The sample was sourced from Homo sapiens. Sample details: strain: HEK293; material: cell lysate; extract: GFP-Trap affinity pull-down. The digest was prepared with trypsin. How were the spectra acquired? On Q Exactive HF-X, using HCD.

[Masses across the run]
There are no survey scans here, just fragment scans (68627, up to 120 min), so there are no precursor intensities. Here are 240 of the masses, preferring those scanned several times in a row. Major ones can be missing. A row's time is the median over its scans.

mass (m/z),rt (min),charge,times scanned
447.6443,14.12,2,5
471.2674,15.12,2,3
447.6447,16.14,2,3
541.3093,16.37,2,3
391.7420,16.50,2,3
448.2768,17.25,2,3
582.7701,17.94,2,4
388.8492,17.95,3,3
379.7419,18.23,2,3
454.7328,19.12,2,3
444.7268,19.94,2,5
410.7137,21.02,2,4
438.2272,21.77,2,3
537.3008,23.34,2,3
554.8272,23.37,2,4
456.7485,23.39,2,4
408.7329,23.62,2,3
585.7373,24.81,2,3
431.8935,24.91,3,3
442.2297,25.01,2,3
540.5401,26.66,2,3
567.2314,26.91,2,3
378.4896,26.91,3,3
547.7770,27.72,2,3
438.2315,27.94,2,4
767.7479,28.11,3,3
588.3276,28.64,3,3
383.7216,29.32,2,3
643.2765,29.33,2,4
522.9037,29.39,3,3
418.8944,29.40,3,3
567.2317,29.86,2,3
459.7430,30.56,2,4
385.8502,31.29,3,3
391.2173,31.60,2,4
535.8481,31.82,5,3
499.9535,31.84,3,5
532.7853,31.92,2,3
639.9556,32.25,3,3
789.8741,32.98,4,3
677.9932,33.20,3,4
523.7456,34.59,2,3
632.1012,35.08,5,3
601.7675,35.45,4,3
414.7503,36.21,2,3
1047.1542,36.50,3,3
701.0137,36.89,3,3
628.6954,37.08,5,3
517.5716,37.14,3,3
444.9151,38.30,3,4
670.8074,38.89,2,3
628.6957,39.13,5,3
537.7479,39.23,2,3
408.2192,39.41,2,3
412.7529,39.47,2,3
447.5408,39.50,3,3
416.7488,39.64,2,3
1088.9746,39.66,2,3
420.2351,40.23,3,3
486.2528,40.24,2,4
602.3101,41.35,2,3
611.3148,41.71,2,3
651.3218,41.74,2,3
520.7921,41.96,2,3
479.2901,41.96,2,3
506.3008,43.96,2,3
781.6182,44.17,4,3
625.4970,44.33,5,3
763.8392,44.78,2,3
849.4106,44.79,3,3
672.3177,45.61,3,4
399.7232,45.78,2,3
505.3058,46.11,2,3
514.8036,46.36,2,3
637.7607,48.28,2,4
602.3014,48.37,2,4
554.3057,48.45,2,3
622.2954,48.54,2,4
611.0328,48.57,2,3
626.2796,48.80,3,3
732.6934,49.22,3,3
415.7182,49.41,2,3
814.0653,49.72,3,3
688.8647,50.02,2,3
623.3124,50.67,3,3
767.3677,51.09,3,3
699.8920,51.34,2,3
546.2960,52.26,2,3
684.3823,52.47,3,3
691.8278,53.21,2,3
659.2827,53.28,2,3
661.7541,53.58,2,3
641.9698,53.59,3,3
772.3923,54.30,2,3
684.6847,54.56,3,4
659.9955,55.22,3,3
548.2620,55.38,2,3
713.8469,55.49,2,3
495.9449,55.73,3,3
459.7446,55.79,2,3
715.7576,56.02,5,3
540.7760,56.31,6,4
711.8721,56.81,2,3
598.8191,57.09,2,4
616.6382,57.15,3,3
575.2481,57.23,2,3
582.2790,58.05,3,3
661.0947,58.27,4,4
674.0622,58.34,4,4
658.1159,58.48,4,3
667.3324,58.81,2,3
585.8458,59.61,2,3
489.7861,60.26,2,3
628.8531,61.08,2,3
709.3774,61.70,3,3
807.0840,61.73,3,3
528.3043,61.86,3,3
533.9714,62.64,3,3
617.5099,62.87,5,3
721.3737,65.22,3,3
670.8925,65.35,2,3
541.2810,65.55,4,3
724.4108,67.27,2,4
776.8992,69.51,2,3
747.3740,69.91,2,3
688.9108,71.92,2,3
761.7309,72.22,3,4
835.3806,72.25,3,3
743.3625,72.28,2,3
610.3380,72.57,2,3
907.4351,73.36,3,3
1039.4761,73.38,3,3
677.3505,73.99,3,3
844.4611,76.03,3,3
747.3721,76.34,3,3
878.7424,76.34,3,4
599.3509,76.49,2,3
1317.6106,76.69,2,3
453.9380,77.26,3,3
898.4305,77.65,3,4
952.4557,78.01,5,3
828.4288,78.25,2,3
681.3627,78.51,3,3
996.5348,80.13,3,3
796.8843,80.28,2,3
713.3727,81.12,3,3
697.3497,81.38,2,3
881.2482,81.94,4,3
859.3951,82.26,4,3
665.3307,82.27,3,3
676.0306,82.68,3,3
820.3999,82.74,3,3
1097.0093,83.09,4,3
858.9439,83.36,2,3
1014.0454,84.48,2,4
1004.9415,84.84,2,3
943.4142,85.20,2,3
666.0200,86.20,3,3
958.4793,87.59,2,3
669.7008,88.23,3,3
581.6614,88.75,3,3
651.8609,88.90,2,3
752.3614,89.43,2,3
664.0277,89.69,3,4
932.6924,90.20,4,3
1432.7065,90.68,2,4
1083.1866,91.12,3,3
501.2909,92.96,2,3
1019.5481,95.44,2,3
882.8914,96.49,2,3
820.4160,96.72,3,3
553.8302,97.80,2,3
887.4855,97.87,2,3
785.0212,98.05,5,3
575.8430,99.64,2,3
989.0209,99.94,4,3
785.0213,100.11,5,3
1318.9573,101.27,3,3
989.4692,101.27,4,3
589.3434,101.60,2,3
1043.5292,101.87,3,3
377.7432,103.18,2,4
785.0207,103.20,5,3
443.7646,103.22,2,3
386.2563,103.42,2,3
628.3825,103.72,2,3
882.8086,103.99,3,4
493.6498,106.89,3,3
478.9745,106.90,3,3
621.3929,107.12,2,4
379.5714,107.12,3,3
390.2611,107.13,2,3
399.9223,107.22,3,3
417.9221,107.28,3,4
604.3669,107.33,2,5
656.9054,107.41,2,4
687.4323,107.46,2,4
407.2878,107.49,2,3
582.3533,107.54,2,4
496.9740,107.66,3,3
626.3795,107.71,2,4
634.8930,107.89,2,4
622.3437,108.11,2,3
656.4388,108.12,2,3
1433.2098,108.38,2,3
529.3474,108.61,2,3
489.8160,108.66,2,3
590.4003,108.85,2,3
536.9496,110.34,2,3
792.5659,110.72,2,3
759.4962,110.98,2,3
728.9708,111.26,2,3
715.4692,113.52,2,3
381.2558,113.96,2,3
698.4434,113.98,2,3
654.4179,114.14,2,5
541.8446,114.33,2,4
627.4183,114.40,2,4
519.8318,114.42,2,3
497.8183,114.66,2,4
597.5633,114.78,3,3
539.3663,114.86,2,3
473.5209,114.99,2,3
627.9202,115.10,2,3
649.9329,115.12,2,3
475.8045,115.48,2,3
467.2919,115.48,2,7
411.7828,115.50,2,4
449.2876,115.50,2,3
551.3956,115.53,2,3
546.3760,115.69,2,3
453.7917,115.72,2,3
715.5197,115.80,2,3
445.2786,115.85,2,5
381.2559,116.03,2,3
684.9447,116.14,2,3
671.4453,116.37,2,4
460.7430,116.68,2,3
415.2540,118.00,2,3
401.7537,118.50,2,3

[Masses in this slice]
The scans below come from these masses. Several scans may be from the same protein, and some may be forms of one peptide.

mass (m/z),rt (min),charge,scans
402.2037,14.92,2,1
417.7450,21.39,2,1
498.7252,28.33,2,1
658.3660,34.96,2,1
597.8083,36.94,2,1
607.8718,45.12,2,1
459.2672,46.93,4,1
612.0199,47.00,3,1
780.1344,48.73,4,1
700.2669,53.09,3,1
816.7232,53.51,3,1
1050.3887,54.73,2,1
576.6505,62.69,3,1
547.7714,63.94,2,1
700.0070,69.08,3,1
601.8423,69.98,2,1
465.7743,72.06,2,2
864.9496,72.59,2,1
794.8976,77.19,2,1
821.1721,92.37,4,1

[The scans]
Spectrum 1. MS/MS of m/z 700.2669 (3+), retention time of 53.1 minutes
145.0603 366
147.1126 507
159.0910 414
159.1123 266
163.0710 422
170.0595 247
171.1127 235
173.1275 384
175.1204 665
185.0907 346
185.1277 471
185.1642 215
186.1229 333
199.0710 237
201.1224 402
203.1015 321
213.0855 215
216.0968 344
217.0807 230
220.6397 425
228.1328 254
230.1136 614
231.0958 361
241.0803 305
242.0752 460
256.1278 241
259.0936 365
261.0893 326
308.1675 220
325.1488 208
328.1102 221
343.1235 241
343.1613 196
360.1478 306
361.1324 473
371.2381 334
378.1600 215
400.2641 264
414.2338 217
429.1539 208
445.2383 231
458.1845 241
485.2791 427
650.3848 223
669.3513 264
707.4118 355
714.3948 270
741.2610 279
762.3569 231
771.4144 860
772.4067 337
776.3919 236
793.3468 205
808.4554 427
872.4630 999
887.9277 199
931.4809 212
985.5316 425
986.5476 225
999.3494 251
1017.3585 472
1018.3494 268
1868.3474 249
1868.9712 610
Matches: {"SGPTDDGEEEMEEDTVTNGS": 0.90}
Labelled peaks: 145.06 (b2), 163.07 (y2), 325.15 (b4-H2O), 343.16 (b4), 360.15 (y4-H2O), 361.13 (y4-NH3), 378.16 (y4), 458.18 (b5), 741.26 (b8-H2O), 999.35 (b10-H2O), 1017.36 (b10)

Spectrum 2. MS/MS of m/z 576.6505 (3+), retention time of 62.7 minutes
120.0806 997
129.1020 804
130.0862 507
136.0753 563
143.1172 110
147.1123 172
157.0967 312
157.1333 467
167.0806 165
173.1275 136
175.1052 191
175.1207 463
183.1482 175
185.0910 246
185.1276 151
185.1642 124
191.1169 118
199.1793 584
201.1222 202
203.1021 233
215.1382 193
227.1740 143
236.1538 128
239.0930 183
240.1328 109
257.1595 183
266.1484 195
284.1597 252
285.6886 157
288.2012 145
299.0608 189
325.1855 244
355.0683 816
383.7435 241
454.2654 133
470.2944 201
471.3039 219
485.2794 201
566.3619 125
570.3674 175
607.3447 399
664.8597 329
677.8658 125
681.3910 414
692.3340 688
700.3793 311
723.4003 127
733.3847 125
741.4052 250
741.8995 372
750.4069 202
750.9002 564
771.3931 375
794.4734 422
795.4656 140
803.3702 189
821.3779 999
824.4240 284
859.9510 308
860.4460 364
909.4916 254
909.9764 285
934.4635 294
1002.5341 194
Matches: {"VEKIPGGIIEDSCVLR": 0.99}
Labelled peaks: 175.12 (y1), 201.12 (a2), 288.20 (y2), 325.19 (int(IPGG)), 470.29 (b4), 607.34 (b6-NH3), 681.39 (b7), 692.33 (y6), 741.41 (y14-H2O^2), 741.90 (y14-NH3^2), 750.41 (y14^2), 794.47 (b8), 803.37 (y7-H2O), 821.38 (y7), 934.46 (y8)

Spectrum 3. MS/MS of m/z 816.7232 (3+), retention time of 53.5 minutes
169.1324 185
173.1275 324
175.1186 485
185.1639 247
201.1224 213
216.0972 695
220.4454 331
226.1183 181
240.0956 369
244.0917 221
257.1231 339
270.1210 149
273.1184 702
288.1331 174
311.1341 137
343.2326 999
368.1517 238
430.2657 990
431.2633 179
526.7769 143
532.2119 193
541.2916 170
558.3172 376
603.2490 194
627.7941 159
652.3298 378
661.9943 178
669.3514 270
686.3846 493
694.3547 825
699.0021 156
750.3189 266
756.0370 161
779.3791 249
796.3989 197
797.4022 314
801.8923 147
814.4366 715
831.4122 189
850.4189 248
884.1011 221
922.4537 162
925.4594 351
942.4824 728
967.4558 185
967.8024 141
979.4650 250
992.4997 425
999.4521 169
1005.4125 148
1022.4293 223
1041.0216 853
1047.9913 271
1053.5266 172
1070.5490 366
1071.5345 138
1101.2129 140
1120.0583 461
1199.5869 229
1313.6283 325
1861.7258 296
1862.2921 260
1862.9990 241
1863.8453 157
Matches: {"TNGMQAFSQGLNEQQQQQSPVK": 0.99}
Labelled peaks: 216.10 (b2), 244.09 (int(NE)), 257.12 (int(QQ)), 273.12 (b3), 343.23 (y3), 430.27 (y4), 526.78 (y9-H2O^2), 532.21 (b5), 541.29 (y5-NH3), 558.32 (y5), 603.25 (b6), 669.35 (y6-NH3), 686.38 (y6), 750.32 (b7), 797.40 (y7-NH3), 814.44 (y7), 925.46 (y8-NH3), 942.48 (y8), 1005.41 (b10-NH3), 1022.43 (b10), 1053.53 (y9-NH3), 1070.55 (y9), 1199.59 (y10), 1313.63 (y11)

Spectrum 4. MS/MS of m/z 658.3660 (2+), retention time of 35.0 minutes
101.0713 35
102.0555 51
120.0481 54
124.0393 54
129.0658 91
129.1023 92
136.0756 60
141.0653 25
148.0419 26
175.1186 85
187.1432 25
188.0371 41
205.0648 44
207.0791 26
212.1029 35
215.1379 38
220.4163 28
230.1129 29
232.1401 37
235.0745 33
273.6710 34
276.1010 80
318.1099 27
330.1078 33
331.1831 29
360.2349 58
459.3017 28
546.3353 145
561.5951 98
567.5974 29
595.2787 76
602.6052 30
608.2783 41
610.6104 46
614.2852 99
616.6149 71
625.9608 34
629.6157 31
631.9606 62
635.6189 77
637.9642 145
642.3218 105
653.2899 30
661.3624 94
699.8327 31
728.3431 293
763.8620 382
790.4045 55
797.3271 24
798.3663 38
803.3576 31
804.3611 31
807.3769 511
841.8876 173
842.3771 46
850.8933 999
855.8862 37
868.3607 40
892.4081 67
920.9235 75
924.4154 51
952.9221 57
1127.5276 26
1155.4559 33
Matches: {"TLLVNNNRICR": 0.85}
Labelled peaks: 175.12 (y1), 187.14 (a2), 215.14 (b2), 331.18 (y5^2), 661.36 (y5)

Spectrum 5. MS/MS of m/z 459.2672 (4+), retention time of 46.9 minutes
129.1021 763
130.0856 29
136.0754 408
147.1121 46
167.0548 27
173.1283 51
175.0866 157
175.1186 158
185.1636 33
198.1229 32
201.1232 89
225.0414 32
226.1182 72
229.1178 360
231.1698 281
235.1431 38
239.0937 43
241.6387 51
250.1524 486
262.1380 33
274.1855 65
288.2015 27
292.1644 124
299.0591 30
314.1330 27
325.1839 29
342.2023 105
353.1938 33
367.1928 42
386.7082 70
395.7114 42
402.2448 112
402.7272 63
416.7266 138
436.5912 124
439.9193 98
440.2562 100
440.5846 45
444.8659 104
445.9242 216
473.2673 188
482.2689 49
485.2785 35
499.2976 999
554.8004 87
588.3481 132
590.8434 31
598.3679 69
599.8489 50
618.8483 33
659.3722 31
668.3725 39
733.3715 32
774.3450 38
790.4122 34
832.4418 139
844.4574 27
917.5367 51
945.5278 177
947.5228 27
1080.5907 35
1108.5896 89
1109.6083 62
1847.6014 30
Matches: {"HYRLYVIYKVPQVR": 0.99}
Labelled peaks: 136.08 (imm(Y)), 175.12 (y1), 198.12 (int(PQ-CO)), 226.12 (int(PQ)), 229.12 (b3^2), 241.64 (y4-NH3^2), 250.15 (y4^2), 274.19 (y2), 292.16 (int(YK)), 325.18 (int(VPQ)), 367.19 (b5^2), 402.24 (y3), 416.73 (b6^2), 445.92 (b10^3), 473.27 (b7^2), 482.27 (y4-NH3), 499.30 (y4), 554.80 (b8^2), 598.37 (y5), 618.85 (b9^2), 659.37 (b10-H2O^2), 668.37 (b10^2), 733.37 (b5), 832.44 (b6), 917.54 (a7), 945.53 (b7), 1080.59 (a8), 1108.59 (b8)

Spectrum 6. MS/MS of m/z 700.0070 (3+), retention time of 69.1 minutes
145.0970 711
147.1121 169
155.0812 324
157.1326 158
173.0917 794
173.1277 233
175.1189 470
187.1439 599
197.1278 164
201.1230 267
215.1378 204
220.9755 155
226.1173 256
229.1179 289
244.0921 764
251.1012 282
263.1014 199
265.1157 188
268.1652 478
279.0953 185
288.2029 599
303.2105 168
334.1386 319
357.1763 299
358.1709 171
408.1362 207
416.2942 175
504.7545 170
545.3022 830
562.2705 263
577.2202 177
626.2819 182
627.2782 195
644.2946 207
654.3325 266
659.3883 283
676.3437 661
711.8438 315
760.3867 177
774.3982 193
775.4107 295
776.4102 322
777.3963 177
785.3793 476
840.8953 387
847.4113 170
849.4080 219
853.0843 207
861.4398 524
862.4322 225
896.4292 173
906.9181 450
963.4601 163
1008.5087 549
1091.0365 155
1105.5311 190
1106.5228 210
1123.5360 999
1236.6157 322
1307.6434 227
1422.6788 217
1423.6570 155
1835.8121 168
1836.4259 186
Matches: {"ATLDQFDAIDFSDNEIRK": 0.99}
Labelled peaks: 145.10 (a2), 147.11 (y1), 155.08 (b2-H2O), 173.09 (b2), 187.14 (int(TL-CO)), 197.13 (int(TL-H2O)), 201.12 (int(LD-CO)), 215.14 (int(TL)), 229.12 (int(LD)), 244.09 (int(DQ)), 263.10 (int(FD)), 268.17 (b3-H2O), 303.21 (y2), 334.14 (int(FDA)), 357.18 (int(LDQ)), 416.29 (y3), 504.75 (y8^2), 562.27 (y9^2), 654.33 (y11^2), 659.39 (y5), 711.84 (y12^2), 774.40 (y6), 785.38 (y13^2), 840.90 (y14-NH3^2), 849.41 (y14^2), 861.44 (y7), 906.92 (y15^2), 963.46 (y16^2), 1008.51 (y8), 1105.53 (y9-H2O), 1123.54 (y9), 1236.62 (y10), 1307.64 (y11), 1422.68 (y12)

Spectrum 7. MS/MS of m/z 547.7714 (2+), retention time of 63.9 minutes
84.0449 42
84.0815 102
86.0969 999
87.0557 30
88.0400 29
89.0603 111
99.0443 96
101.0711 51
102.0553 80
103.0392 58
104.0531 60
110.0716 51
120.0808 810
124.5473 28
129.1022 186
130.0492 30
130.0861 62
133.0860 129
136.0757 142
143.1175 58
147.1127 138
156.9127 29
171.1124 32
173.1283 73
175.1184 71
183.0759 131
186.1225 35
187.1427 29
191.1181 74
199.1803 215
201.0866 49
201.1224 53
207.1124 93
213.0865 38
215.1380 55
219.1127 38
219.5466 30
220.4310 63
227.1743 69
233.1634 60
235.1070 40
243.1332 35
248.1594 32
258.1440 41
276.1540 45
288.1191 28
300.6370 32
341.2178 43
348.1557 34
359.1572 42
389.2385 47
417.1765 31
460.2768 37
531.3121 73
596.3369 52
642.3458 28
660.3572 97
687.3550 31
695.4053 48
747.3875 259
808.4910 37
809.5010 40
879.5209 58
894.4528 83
Matches: {"[Acetyl]-SAFSEAALEK": 0.99}
Labelled peaks: 84.04 (imm(E-H2O)), 84.08 (imm(K-NH3)), 86.10 (imm(L/I)), 102.06 (a1), 120.08 (imm(F)), 129.10 (y1-H2O), 130.05 (b1), 130.09 (y1-NH3), 147.11 (y1), 183.08 (b2-H2O), 191.12 (int(AF-CO)), 201.09 (b2), 207.11 (int(FS-CO)), 215.14 (int(LE-CO)), 219.11 (int(AF)), 235.11 (int(FS)), 243.13 (int(LE)), 258.14 (y2-H2O), 276.15 (y2), 288.12 (int(SEA)), 348.16 (b3), 359.16 (int(SEAA)), 389.24 (y3), 417.18 (b4-H2O), 460.28 (y4), 531.31 (y5), 642.35 (y6-H2O), 660.36 (y6), 747.39 (y7), 894.45 (y8)

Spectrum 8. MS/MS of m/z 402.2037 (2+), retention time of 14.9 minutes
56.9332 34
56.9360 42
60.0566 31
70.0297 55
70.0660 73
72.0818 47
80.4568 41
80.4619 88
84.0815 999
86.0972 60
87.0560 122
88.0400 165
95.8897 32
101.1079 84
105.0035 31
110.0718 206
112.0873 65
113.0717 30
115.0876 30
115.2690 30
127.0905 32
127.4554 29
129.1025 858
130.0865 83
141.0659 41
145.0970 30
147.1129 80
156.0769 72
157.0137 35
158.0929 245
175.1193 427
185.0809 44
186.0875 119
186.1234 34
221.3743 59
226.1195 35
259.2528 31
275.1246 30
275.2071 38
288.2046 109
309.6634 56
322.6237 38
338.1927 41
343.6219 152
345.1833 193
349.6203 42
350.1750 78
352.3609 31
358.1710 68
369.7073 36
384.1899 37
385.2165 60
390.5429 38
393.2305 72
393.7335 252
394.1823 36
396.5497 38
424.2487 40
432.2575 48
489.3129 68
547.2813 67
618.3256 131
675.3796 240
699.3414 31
Matches: {"NAADKER": 0.85}
Labelled peaks: 84.08 (imm(K-NH3)), 87.06 (a1), 88.04 (imm(D)), 101.11 (imm(K)), 112.09 (imm(R-NH3)), 158.09 (a2), 175.12 (y1), 186.09 (b2), 309.66 (y5^2), 345.18 (y6^2), 432.26 (y3), 547.28 (y4), 618.33 (y5)

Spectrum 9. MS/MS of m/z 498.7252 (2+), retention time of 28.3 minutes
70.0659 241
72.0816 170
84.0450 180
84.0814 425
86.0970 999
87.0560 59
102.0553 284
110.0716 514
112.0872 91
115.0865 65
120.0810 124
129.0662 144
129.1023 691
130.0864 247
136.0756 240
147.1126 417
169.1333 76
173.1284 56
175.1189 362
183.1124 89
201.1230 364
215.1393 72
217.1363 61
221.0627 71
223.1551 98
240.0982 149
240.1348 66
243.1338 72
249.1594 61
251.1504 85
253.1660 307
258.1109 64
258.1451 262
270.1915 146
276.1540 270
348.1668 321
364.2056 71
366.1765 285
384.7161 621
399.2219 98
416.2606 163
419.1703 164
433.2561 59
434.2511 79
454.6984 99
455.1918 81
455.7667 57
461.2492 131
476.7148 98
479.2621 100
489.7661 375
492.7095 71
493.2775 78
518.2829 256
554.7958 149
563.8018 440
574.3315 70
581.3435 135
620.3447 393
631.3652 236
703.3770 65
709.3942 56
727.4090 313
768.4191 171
Matches: no peptide assigned

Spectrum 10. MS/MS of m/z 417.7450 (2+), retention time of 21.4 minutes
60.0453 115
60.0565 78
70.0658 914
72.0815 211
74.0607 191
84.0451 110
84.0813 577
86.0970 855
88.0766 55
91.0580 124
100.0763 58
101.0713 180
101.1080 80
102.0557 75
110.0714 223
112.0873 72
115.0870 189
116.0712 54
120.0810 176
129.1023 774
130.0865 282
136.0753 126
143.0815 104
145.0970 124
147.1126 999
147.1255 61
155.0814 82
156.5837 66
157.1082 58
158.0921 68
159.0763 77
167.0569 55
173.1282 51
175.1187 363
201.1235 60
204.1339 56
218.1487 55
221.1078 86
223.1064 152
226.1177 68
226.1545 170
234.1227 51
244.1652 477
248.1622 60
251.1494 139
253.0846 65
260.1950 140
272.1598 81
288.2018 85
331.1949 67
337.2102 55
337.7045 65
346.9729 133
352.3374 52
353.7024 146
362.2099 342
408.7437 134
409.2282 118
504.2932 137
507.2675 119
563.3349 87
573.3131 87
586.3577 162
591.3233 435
Matches: {"RYALSPK": 0.85}
Labelled peaks: 60.05 (imm(S)), 70.07 (imm(P)), 84.08 (imm(K-NH3)), 86.10 (imm(L/I)), 101.11 (imm(K)), 112.09 (imm(R-NH3)), 129.10 (y1-H2O), 130.09 (y1-NH3), 136.08 (imm(Y)), 147.11 (y1), 173.13 (int(LS-CO)), 201.12 (int(LS)), 226.15 (y2-H2O), 244.17 (y2), 272.16 (int(ALS)), 331.19 (y3), 408.74 (p-H2O^2), 409.23 (p-NH3^2), 504.29 (b4), 573.31 (b5-H2O), 591.32 (b5)

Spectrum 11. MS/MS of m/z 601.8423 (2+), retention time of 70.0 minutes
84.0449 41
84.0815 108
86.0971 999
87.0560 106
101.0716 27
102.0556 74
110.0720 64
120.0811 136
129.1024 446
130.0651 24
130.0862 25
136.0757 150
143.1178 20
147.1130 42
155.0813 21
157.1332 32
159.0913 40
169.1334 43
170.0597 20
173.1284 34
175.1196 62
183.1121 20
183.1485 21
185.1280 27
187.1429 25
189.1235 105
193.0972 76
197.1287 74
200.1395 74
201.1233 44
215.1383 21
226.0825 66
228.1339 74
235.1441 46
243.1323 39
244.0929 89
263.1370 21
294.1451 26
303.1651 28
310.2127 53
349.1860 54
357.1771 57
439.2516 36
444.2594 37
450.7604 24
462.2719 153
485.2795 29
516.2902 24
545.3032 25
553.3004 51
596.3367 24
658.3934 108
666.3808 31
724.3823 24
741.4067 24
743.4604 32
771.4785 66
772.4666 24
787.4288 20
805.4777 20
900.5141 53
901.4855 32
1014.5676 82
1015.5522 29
Matches: {"GYKIPVIENLG": 0.99}
Labelled peaks: 84.04 (imm(E-H2O)), 84.08 (imm(K-NH3)), 86.10 (imm(L/I)), 87.06 (imm(N)), 102.06 (imm(E)), 136.08 (imm(Y)), 169.13 (int(PV-CO)), 189.12 (y2), 193.10 (a2), 197.13 (int(PV)), 200.14 (int(NL-CO)), 215.14 (int(IE-CO)), 226.08 (int(EN-H2O)), 228.13 (int(NL)), 243.13 (int(IE)), 244.09 (int(EN)), 303.17 (y3), 310.21 (int(IPV)), 349.19 (b3), 357.18 (int(IEN)), 444.26 (b4-H2O), 450.76 (b8^2), 462.27 (b4), 545.30 (y5), 553.30 (int(PVIEN)), 658.39 (b6), 666.38 (int(PVIENL)), 724.38 (y7-NH3), 741.41 (y7), 771.48 (b7), 900.51 (b8), 1014.57 (b9)

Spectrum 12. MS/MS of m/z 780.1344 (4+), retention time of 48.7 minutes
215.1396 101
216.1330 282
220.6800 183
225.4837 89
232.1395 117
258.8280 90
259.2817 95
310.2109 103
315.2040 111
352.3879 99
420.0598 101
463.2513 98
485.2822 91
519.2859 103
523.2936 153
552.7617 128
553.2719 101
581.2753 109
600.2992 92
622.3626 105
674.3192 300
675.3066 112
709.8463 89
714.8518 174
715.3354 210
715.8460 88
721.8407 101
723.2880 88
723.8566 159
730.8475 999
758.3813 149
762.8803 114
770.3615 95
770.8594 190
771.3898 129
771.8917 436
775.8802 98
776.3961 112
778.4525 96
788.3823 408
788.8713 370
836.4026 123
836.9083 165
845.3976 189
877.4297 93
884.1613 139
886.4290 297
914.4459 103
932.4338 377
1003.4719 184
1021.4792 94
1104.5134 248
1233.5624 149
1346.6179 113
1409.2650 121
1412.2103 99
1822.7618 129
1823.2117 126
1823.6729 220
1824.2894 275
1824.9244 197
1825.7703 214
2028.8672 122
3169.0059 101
Matches: {"SKVEDKPFEETGVEPVLETASSSAHSTQK": 0.99}
Labelled peaks: 216.13 (b2), 310.21 (int(PVL)), 315.20 (b3), 463.25 (y4), 552.76 (y11^2), 600.30 (y5), 674.32 (b12^2), 714.85 (b13-H2O^2), 715.34 (b13-NH3^2), 723.86 (b13^2), 758.38 (y7), 762.88 (y15-H2O^2), 771.89 (y15^2), 775.88 (p-NH3^4), 788.38 (b14^2), 836.40 (y16^2), 836.91 (b15^2), 845.40 (y8), 877.43 (b16-H2O^2), 886.43 (b16^2), 914.45 (y18^2), 932.43 (y9), 1003.47 (y10), 1104.51 (y11), 1233.56 (y12), 1346.62 (y13)

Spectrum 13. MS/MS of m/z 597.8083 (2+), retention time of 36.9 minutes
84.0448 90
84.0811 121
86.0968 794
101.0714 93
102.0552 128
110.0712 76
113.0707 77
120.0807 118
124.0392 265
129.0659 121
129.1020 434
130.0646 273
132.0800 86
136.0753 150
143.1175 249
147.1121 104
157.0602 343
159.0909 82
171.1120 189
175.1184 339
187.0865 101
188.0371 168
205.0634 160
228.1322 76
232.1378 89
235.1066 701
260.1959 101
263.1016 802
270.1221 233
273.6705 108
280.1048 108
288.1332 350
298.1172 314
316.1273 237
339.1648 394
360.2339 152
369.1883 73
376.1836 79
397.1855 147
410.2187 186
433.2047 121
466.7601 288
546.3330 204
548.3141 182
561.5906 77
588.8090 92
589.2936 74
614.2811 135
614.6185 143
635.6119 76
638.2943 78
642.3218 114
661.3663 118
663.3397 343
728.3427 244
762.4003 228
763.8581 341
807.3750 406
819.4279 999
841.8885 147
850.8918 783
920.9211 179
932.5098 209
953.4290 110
Matches: {"DFIGVDSTGKR": 0.99}
Labelled peaks: 84.08 (imm(K-NH3)), 86.10 (imm(L/I)), 120.08 (imm(F)), 175.12 (y1), 235.11 (a2), 263.10 (b2), 360.23 (y3), 376.18 (b3), 410.22 (y8^2), 433.20 (b4), 466.76 (y9^2), 548.31 (y5), 589.29 (p-NH3^2), 663.34 (y6), 762.40 (y7), 819.43 (y8), 932.51 (y9)

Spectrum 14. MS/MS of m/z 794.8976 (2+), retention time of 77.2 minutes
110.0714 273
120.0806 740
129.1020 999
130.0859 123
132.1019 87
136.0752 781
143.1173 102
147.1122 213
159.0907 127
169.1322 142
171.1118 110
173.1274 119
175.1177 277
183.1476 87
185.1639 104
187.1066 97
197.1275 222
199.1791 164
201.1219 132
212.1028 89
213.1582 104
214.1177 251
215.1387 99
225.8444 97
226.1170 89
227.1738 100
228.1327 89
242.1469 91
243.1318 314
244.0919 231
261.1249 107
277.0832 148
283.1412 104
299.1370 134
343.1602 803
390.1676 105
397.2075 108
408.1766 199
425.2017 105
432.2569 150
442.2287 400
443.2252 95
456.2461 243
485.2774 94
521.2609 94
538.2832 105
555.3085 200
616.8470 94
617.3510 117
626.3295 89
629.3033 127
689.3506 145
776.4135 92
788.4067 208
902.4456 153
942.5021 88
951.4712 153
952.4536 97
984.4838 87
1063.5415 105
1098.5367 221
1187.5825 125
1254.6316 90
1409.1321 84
Matches: {"VNEVIVGNDQLM[Oxidation]EI": 0.99}
Labelled peaks: 132.10 (y1), 214.12 (b2), 243.13 (y2-H2O), 343.16 (b3), 390.17 (y3-H2O), 408.18 (y3), 425.20 (b4-NH3), 442.23 (b4), 456.25 (int(NEVI)), 521.26 (y4), 538.28 (b5-NH3), 555.31 (b5)

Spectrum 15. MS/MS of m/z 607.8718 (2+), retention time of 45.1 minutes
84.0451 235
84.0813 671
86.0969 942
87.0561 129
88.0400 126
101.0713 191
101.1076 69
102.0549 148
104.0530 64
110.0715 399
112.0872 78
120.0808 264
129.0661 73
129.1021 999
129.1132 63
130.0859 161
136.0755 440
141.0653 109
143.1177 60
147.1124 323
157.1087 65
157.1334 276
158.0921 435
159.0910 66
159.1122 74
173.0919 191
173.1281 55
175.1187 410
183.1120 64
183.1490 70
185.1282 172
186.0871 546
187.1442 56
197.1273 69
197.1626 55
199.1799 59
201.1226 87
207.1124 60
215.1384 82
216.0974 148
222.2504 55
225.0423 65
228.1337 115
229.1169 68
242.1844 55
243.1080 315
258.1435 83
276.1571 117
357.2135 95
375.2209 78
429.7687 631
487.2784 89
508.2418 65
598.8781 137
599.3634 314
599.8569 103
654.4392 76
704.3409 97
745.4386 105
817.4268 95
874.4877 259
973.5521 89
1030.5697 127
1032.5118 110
Matches: {"KLDGFPLLRR": 0.90}
Labelled peaks: 84.08 (imm(K-NH3)), 86.10 (imm(L/I)), 88.04 (imm(D)), 101.11 (a1), 112.09 (imm(R-NH3)), 120.08 (imm(F)), 129.11 (imm(R)), 157.11 (y1-H2O), 158.09 (y1-NH3), 175.12 (y1), 242.18 (b2), 357.21 (b3), 429.77 (y7^2), 487.28 (y8^2), 598.88 (p-H2O^2), 599.36 (p-NH3^2), 654.44 (y5), 973.55 (y8)

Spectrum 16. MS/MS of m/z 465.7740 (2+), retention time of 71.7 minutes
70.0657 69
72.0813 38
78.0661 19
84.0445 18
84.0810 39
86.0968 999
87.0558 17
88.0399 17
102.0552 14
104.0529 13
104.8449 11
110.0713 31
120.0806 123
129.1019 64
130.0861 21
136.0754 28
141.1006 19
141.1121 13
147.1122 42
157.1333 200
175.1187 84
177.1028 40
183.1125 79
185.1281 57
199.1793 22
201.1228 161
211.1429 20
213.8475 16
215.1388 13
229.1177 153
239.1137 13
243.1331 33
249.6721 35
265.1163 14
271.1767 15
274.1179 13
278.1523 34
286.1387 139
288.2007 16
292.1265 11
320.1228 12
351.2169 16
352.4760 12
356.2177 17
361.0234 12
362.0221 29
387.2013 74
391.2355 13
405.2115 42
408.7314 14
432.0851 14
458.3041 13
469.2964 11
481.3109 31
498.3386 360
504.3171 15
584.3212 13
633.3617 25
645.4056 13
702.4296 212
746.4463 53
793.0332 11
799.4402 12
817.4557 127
Matches: {"LDGFPLLR": 0.99}
Labelled peaks: 70.07 (imm(P)), 86.10 (imm(L/I)), 88.04 (imm(D)), 120.08 (imm(F)), 175.12 (y1), 201.12 (a2), 211.14 (int(PL)), 229.12 (b2), 249.67 (y4^2), 271.18 (y2-NH3), 286.14 (b3), 288.20 (y2), 320.12 (int(DGF)), 481.31 (y4-NH3), 498.34 (y4), 645.41 (y5), 702.43 (y6), 799.44 (y7-H2O), 817.46 (y7)

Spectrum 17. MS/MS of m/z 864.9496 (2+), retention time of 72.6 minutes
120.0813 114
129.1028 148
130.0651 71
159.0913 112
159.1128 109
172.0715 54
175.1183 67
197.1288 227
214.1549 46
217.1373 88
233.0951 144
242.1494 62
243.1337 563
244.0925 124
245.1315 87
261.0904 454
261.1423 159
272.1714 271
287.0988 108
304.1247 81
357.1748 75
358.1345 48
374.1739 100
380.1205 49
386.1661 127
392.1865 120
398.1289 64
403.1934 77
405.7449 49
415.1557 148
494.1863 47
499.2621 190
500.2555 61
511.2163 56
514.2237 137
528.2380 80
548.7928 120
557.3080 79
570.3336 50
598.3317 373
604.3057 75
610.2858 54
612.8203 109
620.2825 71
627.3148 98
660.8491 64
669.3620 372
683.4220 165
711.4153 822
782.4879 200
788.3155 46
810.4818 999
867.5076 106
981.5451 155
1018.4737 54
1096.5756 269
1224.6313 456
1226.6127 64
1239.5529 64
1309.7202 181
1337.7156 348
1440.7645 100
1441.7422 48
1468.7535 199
Matches: {"RVNEVIVGNDQLMEI": 0.99}
Labelled peaks: 172.07 (int(GN)), 214.15 (int(QL-CO)), 217.14 (int(LM-CO)), 233.10 (int(ME-CO)), 242.15 (int(QL)), 243.13 (y2-H2O), 244.09 (int(NE)), 245.13 (int(LM)), 261.09 (int(ME)), 261.14 (y2), 287.10 (int(GND)), 357.17 (int(DQL)), 358.13 (int(NDQ)), 374.17 (y3-H2O), 386.17 (int(VGND)), 392.19 (y3), 405.74 (b7^2), 415.16 (int(GNDQ)), 499.26 (b4), 548.79 (b10^2), 570.33 (a5), 598.33 (b5), 604.31 (b11-NH3^2), 612.82 (b11^2), 660.85 (b12-NH3^2), 669.36 (b12^2), 683.42 (a6), 711.42 (b6), 782.49 (a7), 810.48 (b7), 867.51 (b8), 981.55 (b9), 1096.58 (b10), 1224.63 (b11), 1309.72 (a12), 1337.72 (b12), 1440.76 (a13), 1468.75 (b13)

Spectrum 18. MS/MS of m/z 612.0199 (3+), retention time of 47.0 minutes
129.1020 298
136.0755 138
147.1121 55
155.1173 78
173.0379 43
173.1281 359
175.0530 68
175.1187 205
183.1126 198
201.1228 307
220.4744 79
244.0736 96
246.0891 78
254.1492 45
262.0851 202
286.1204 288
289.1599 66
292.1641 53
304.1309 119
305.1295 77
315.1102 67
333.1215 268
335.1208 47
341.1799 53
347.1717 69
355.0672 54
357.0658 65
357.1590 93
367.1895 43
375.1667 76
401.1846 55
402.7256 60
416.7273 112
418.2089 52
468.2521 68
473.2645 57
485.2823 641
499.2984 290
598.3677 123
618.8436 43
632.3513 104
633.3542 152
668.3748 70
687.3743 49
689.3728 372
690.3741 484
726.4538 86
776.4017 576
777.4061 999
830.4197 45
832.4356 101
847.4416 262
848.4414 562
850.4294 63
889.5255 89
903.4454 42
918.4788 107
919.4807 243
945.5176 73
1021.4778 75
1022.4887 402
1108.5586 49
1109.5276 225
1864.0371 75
Same neutral mass as scan 5, in a different charge state and at about the same time. Shared peaks include that scan's b6^2, b7, b7^2, b9^2, b10^2, y1, y4 and y5.
Matches: {"HYRLYVIYKVPQVR": 0.90}
Labelled peaks: 136.08 (imm(Y)), 175.12 (y1), 367.19 (b5^2), 416.73 (b6^2), 473.26 (b7^2), 499.30 (y4), 598.37 (y5), 618.84 (b9^2), 668.37 (b10^2), 726.45 (y6), 832.44 (b6), 889.53 (y7), 945.52 (b7)

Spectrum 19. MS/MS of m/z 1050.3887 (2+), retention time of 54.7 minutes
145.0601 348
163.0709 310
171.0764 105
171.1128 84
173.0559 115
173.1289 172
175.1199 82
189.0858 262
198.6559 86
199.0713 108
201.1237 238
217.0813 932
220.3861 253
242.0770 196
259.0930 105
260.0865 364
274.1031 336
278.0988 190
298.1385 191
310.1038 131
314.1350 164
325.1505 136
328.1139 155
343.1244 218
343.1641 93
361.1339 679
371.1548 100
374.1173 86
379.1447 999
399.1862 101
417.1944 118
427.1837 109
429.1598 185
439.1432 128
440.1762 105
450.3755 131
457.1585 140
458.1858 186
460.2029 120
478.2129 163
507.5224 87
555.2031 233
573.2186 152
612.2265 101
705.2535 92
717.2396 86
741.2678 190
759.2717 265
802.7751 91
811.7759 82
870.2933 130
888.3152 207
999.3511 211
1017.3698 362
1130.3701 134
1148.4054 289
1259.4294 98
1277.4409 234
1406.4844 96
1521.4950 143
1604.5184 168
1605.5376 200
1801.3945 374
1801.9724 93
Compared with scan 1, the neutral mass is about 0.98 Da heavier. Recurring here: scan 1's b2, b4, b5, b10 and y2. Moved by the same mass: that scan's y4 to 379.14.
Matches: {"SGPTDDGEEEMEEDTVTN[Deamidated]GS": 0.99}
Labelled peaks: 145.06 (b2), 163.07 (y2), 173.06 (int(DG)), 173.13 (int(TV-CO)), 189.09 (int(TD-CO)), 199.07 (int(TD-H2O)), 201.12 (int(TV)), 217.08 (int(TD)), 259.09 (int(EE)), 260.09 (y3-H2O), 274.10 (int(TN[Deamidated]G)), 278.10 (y3), 314.14 (int(PTD)), 325.15 (b4-H2O), 343.16 (b4), 361.13 (y4-H2O), 371.15 (int(GPTD)), 374.12 (int(EED)), 379.14 (y4), 417.19 (int(DTVT)), 429.16 (int(PTDD)), 440.18 (b5-H2O), 458.19 (b5), 460.20 (y5-H2O), 478.21 (y5), 555.20 (b6-H2O), 573.22 (b6), 612.23 (b7-H2O), 741.27 (b8-H2O), 759.27 (b8), 888.32 (b9), 999.35 (b10-H2O), 1017.37 (b10), 1148.41 (b11), 1259.43 (b12-H2O), 1277.44 (b12), 1406.48 (b13), 1521.50 (b14)

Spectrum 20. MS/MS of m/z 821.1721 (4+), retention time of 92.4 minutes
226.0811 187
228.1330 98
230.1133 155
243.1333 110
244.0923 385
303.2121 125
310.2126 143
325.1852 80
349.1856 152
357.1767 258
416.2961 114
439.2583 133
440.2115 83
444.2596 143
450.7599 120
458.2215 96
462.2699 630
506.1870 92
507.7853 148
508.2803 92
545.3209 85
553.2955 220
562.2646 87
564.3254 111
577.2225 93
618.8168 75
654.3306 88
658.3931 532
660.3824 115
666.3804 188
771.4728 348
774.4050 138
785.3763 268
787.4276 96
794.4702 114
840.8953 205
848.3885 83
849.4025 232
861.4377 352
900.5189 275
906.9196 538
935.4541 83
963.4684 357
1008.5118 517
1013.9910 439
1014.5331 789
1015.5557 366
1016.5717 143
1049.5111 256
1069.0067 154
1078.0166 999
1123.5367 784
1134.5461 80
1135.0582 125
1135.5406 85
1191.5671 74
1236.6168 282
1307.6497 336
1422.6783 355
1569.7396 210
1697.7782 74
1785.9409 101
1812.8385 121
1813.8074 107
Compared with scan 6, this peptide measures about 1183.66 Da heavier. The peaks in common include scan 6's y10, y11, y11^2, y12, y13^2, y14^2, y15^2 and y16^2.
Matches: {"GYKIPVIENLGATLDQFDAIDFSDNEIRK": 0.99}
Labelled peaks: 226.08 (int(EN-H2O)), 228.13 (int(NL)), 230.11 (int(GAT)), 243.13 (int(IE)), 244.09 (int(EN)), 303.21 (y2), 310.21 (int(IPV)), 349.19 (b3), 357.18 (int(IEN)), 416.30 (y3), 444.26 (b4-H2O), 450.76 (b8^2), 458.22 (int(TLDQ)), 462.27 (b4), 506.19 (int(DQFD)), 507.79 (b9^2), 553.30 (int(PVIEN)), 562.26 (y9^2), 564.33 (b10^2), 618.82 (y10^2), 654.33 (y11^2), 658.39 (b6), 666.38 (int(PVIENL)), 771.47 (b7), 774.41 (y6), 785.38 (y13^2), 840.90 (y14-NH3^2), 849.40 (y14^2), 861.44 (y7), 900.52 (b8), 906.92 (y15^2), 963.47 (y16^2), 1008.51 (y8), 1013.99 (y17^2), 1014.53 (b19-H2O^2), 1049.51 (y18^2), 1069.01 (y19-H2O^2), 1078.02 (y19^2), 1123.54 (y9), 1134.55 (y20^2), 1191.57 (y21^2), 1236.62 (y10), 1307.65 (y11), 1422.68 (y12), 1569.74 (y13), 1812.84 (y15)

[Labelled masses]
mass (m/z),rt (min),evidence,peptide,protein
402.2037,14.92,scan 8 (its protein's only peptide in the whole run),NAADKER,GOLPH3 (rests on one peptide)
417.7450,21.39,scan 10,RYALSPK,FAM98B
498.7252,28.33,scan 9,unknown,-
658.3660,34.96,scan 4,TLLVNNNRICR,SNRPA1
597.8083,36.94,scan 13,DFIGVDSTGKR,EIF2B3
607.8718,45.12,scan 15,KLDGFPLLRR,SNRPA1
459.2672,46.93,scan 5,HYRLYVIYKVPQVR,SNRPA1
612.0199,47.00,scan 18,HYRLYVIYKVPQVR,SNRPA1
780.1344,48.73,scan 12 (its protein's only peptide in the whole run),SKVEDKPFEETGVEPVLETASSSAHSTQK,BOD1L1 (rests on one peptide)
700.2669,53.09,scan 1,SGPTDDGEEEMEEDTVTNGS,SNRPA1
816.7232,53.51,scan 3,TNGMQAFSQGLNEQQQQQSPVK,C8orf88
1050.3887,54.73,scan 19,SGPTDDGEEEMEEDTVTN[Deamidated]GS,SNRPA1
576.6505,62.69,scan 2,VEKIPGGIIEDSCVLR,CCT3
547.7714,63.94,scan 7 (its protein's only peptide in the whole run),[Acetyl]-SAFSEAALEK,RPRD1A (rests on one peptide)
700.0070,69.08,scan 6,ATLDQFDAIDFSDNEIRK,SNRPA1
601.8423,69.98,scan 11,GYKIPVIENLG,SNRPA1
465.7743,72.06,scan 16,LDGFPLLR,SNRPA1
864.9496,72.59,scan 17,RVNEVIVGNDQLMEI,EIF2B3
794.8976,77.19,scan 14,VNEVIVGNDQLM[Oxidation]EI,EIF2B3
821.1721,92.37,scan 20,GYKIPVIENLGATLDQFDAIDFSDNEIRK,SNRPA1

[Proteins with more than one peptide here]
- Scans 1, 4, 5, 6, 11, 15, 16, 18, 19 and 20: 8 peptides of U2 small nuclear ribonucleoprotein A' (SNRPA1, P09661). These scans cover residues 28-65, 68-78, 130-143 and 236-255 of its 255 residues.
- Scans 13, 14 and 17: 3 peptides of Translation initiation factor eIF2B subunit gamma (EIF2B3, Q9NR50). These scans cover residues 156-166 and 438-452 of its 452 residues.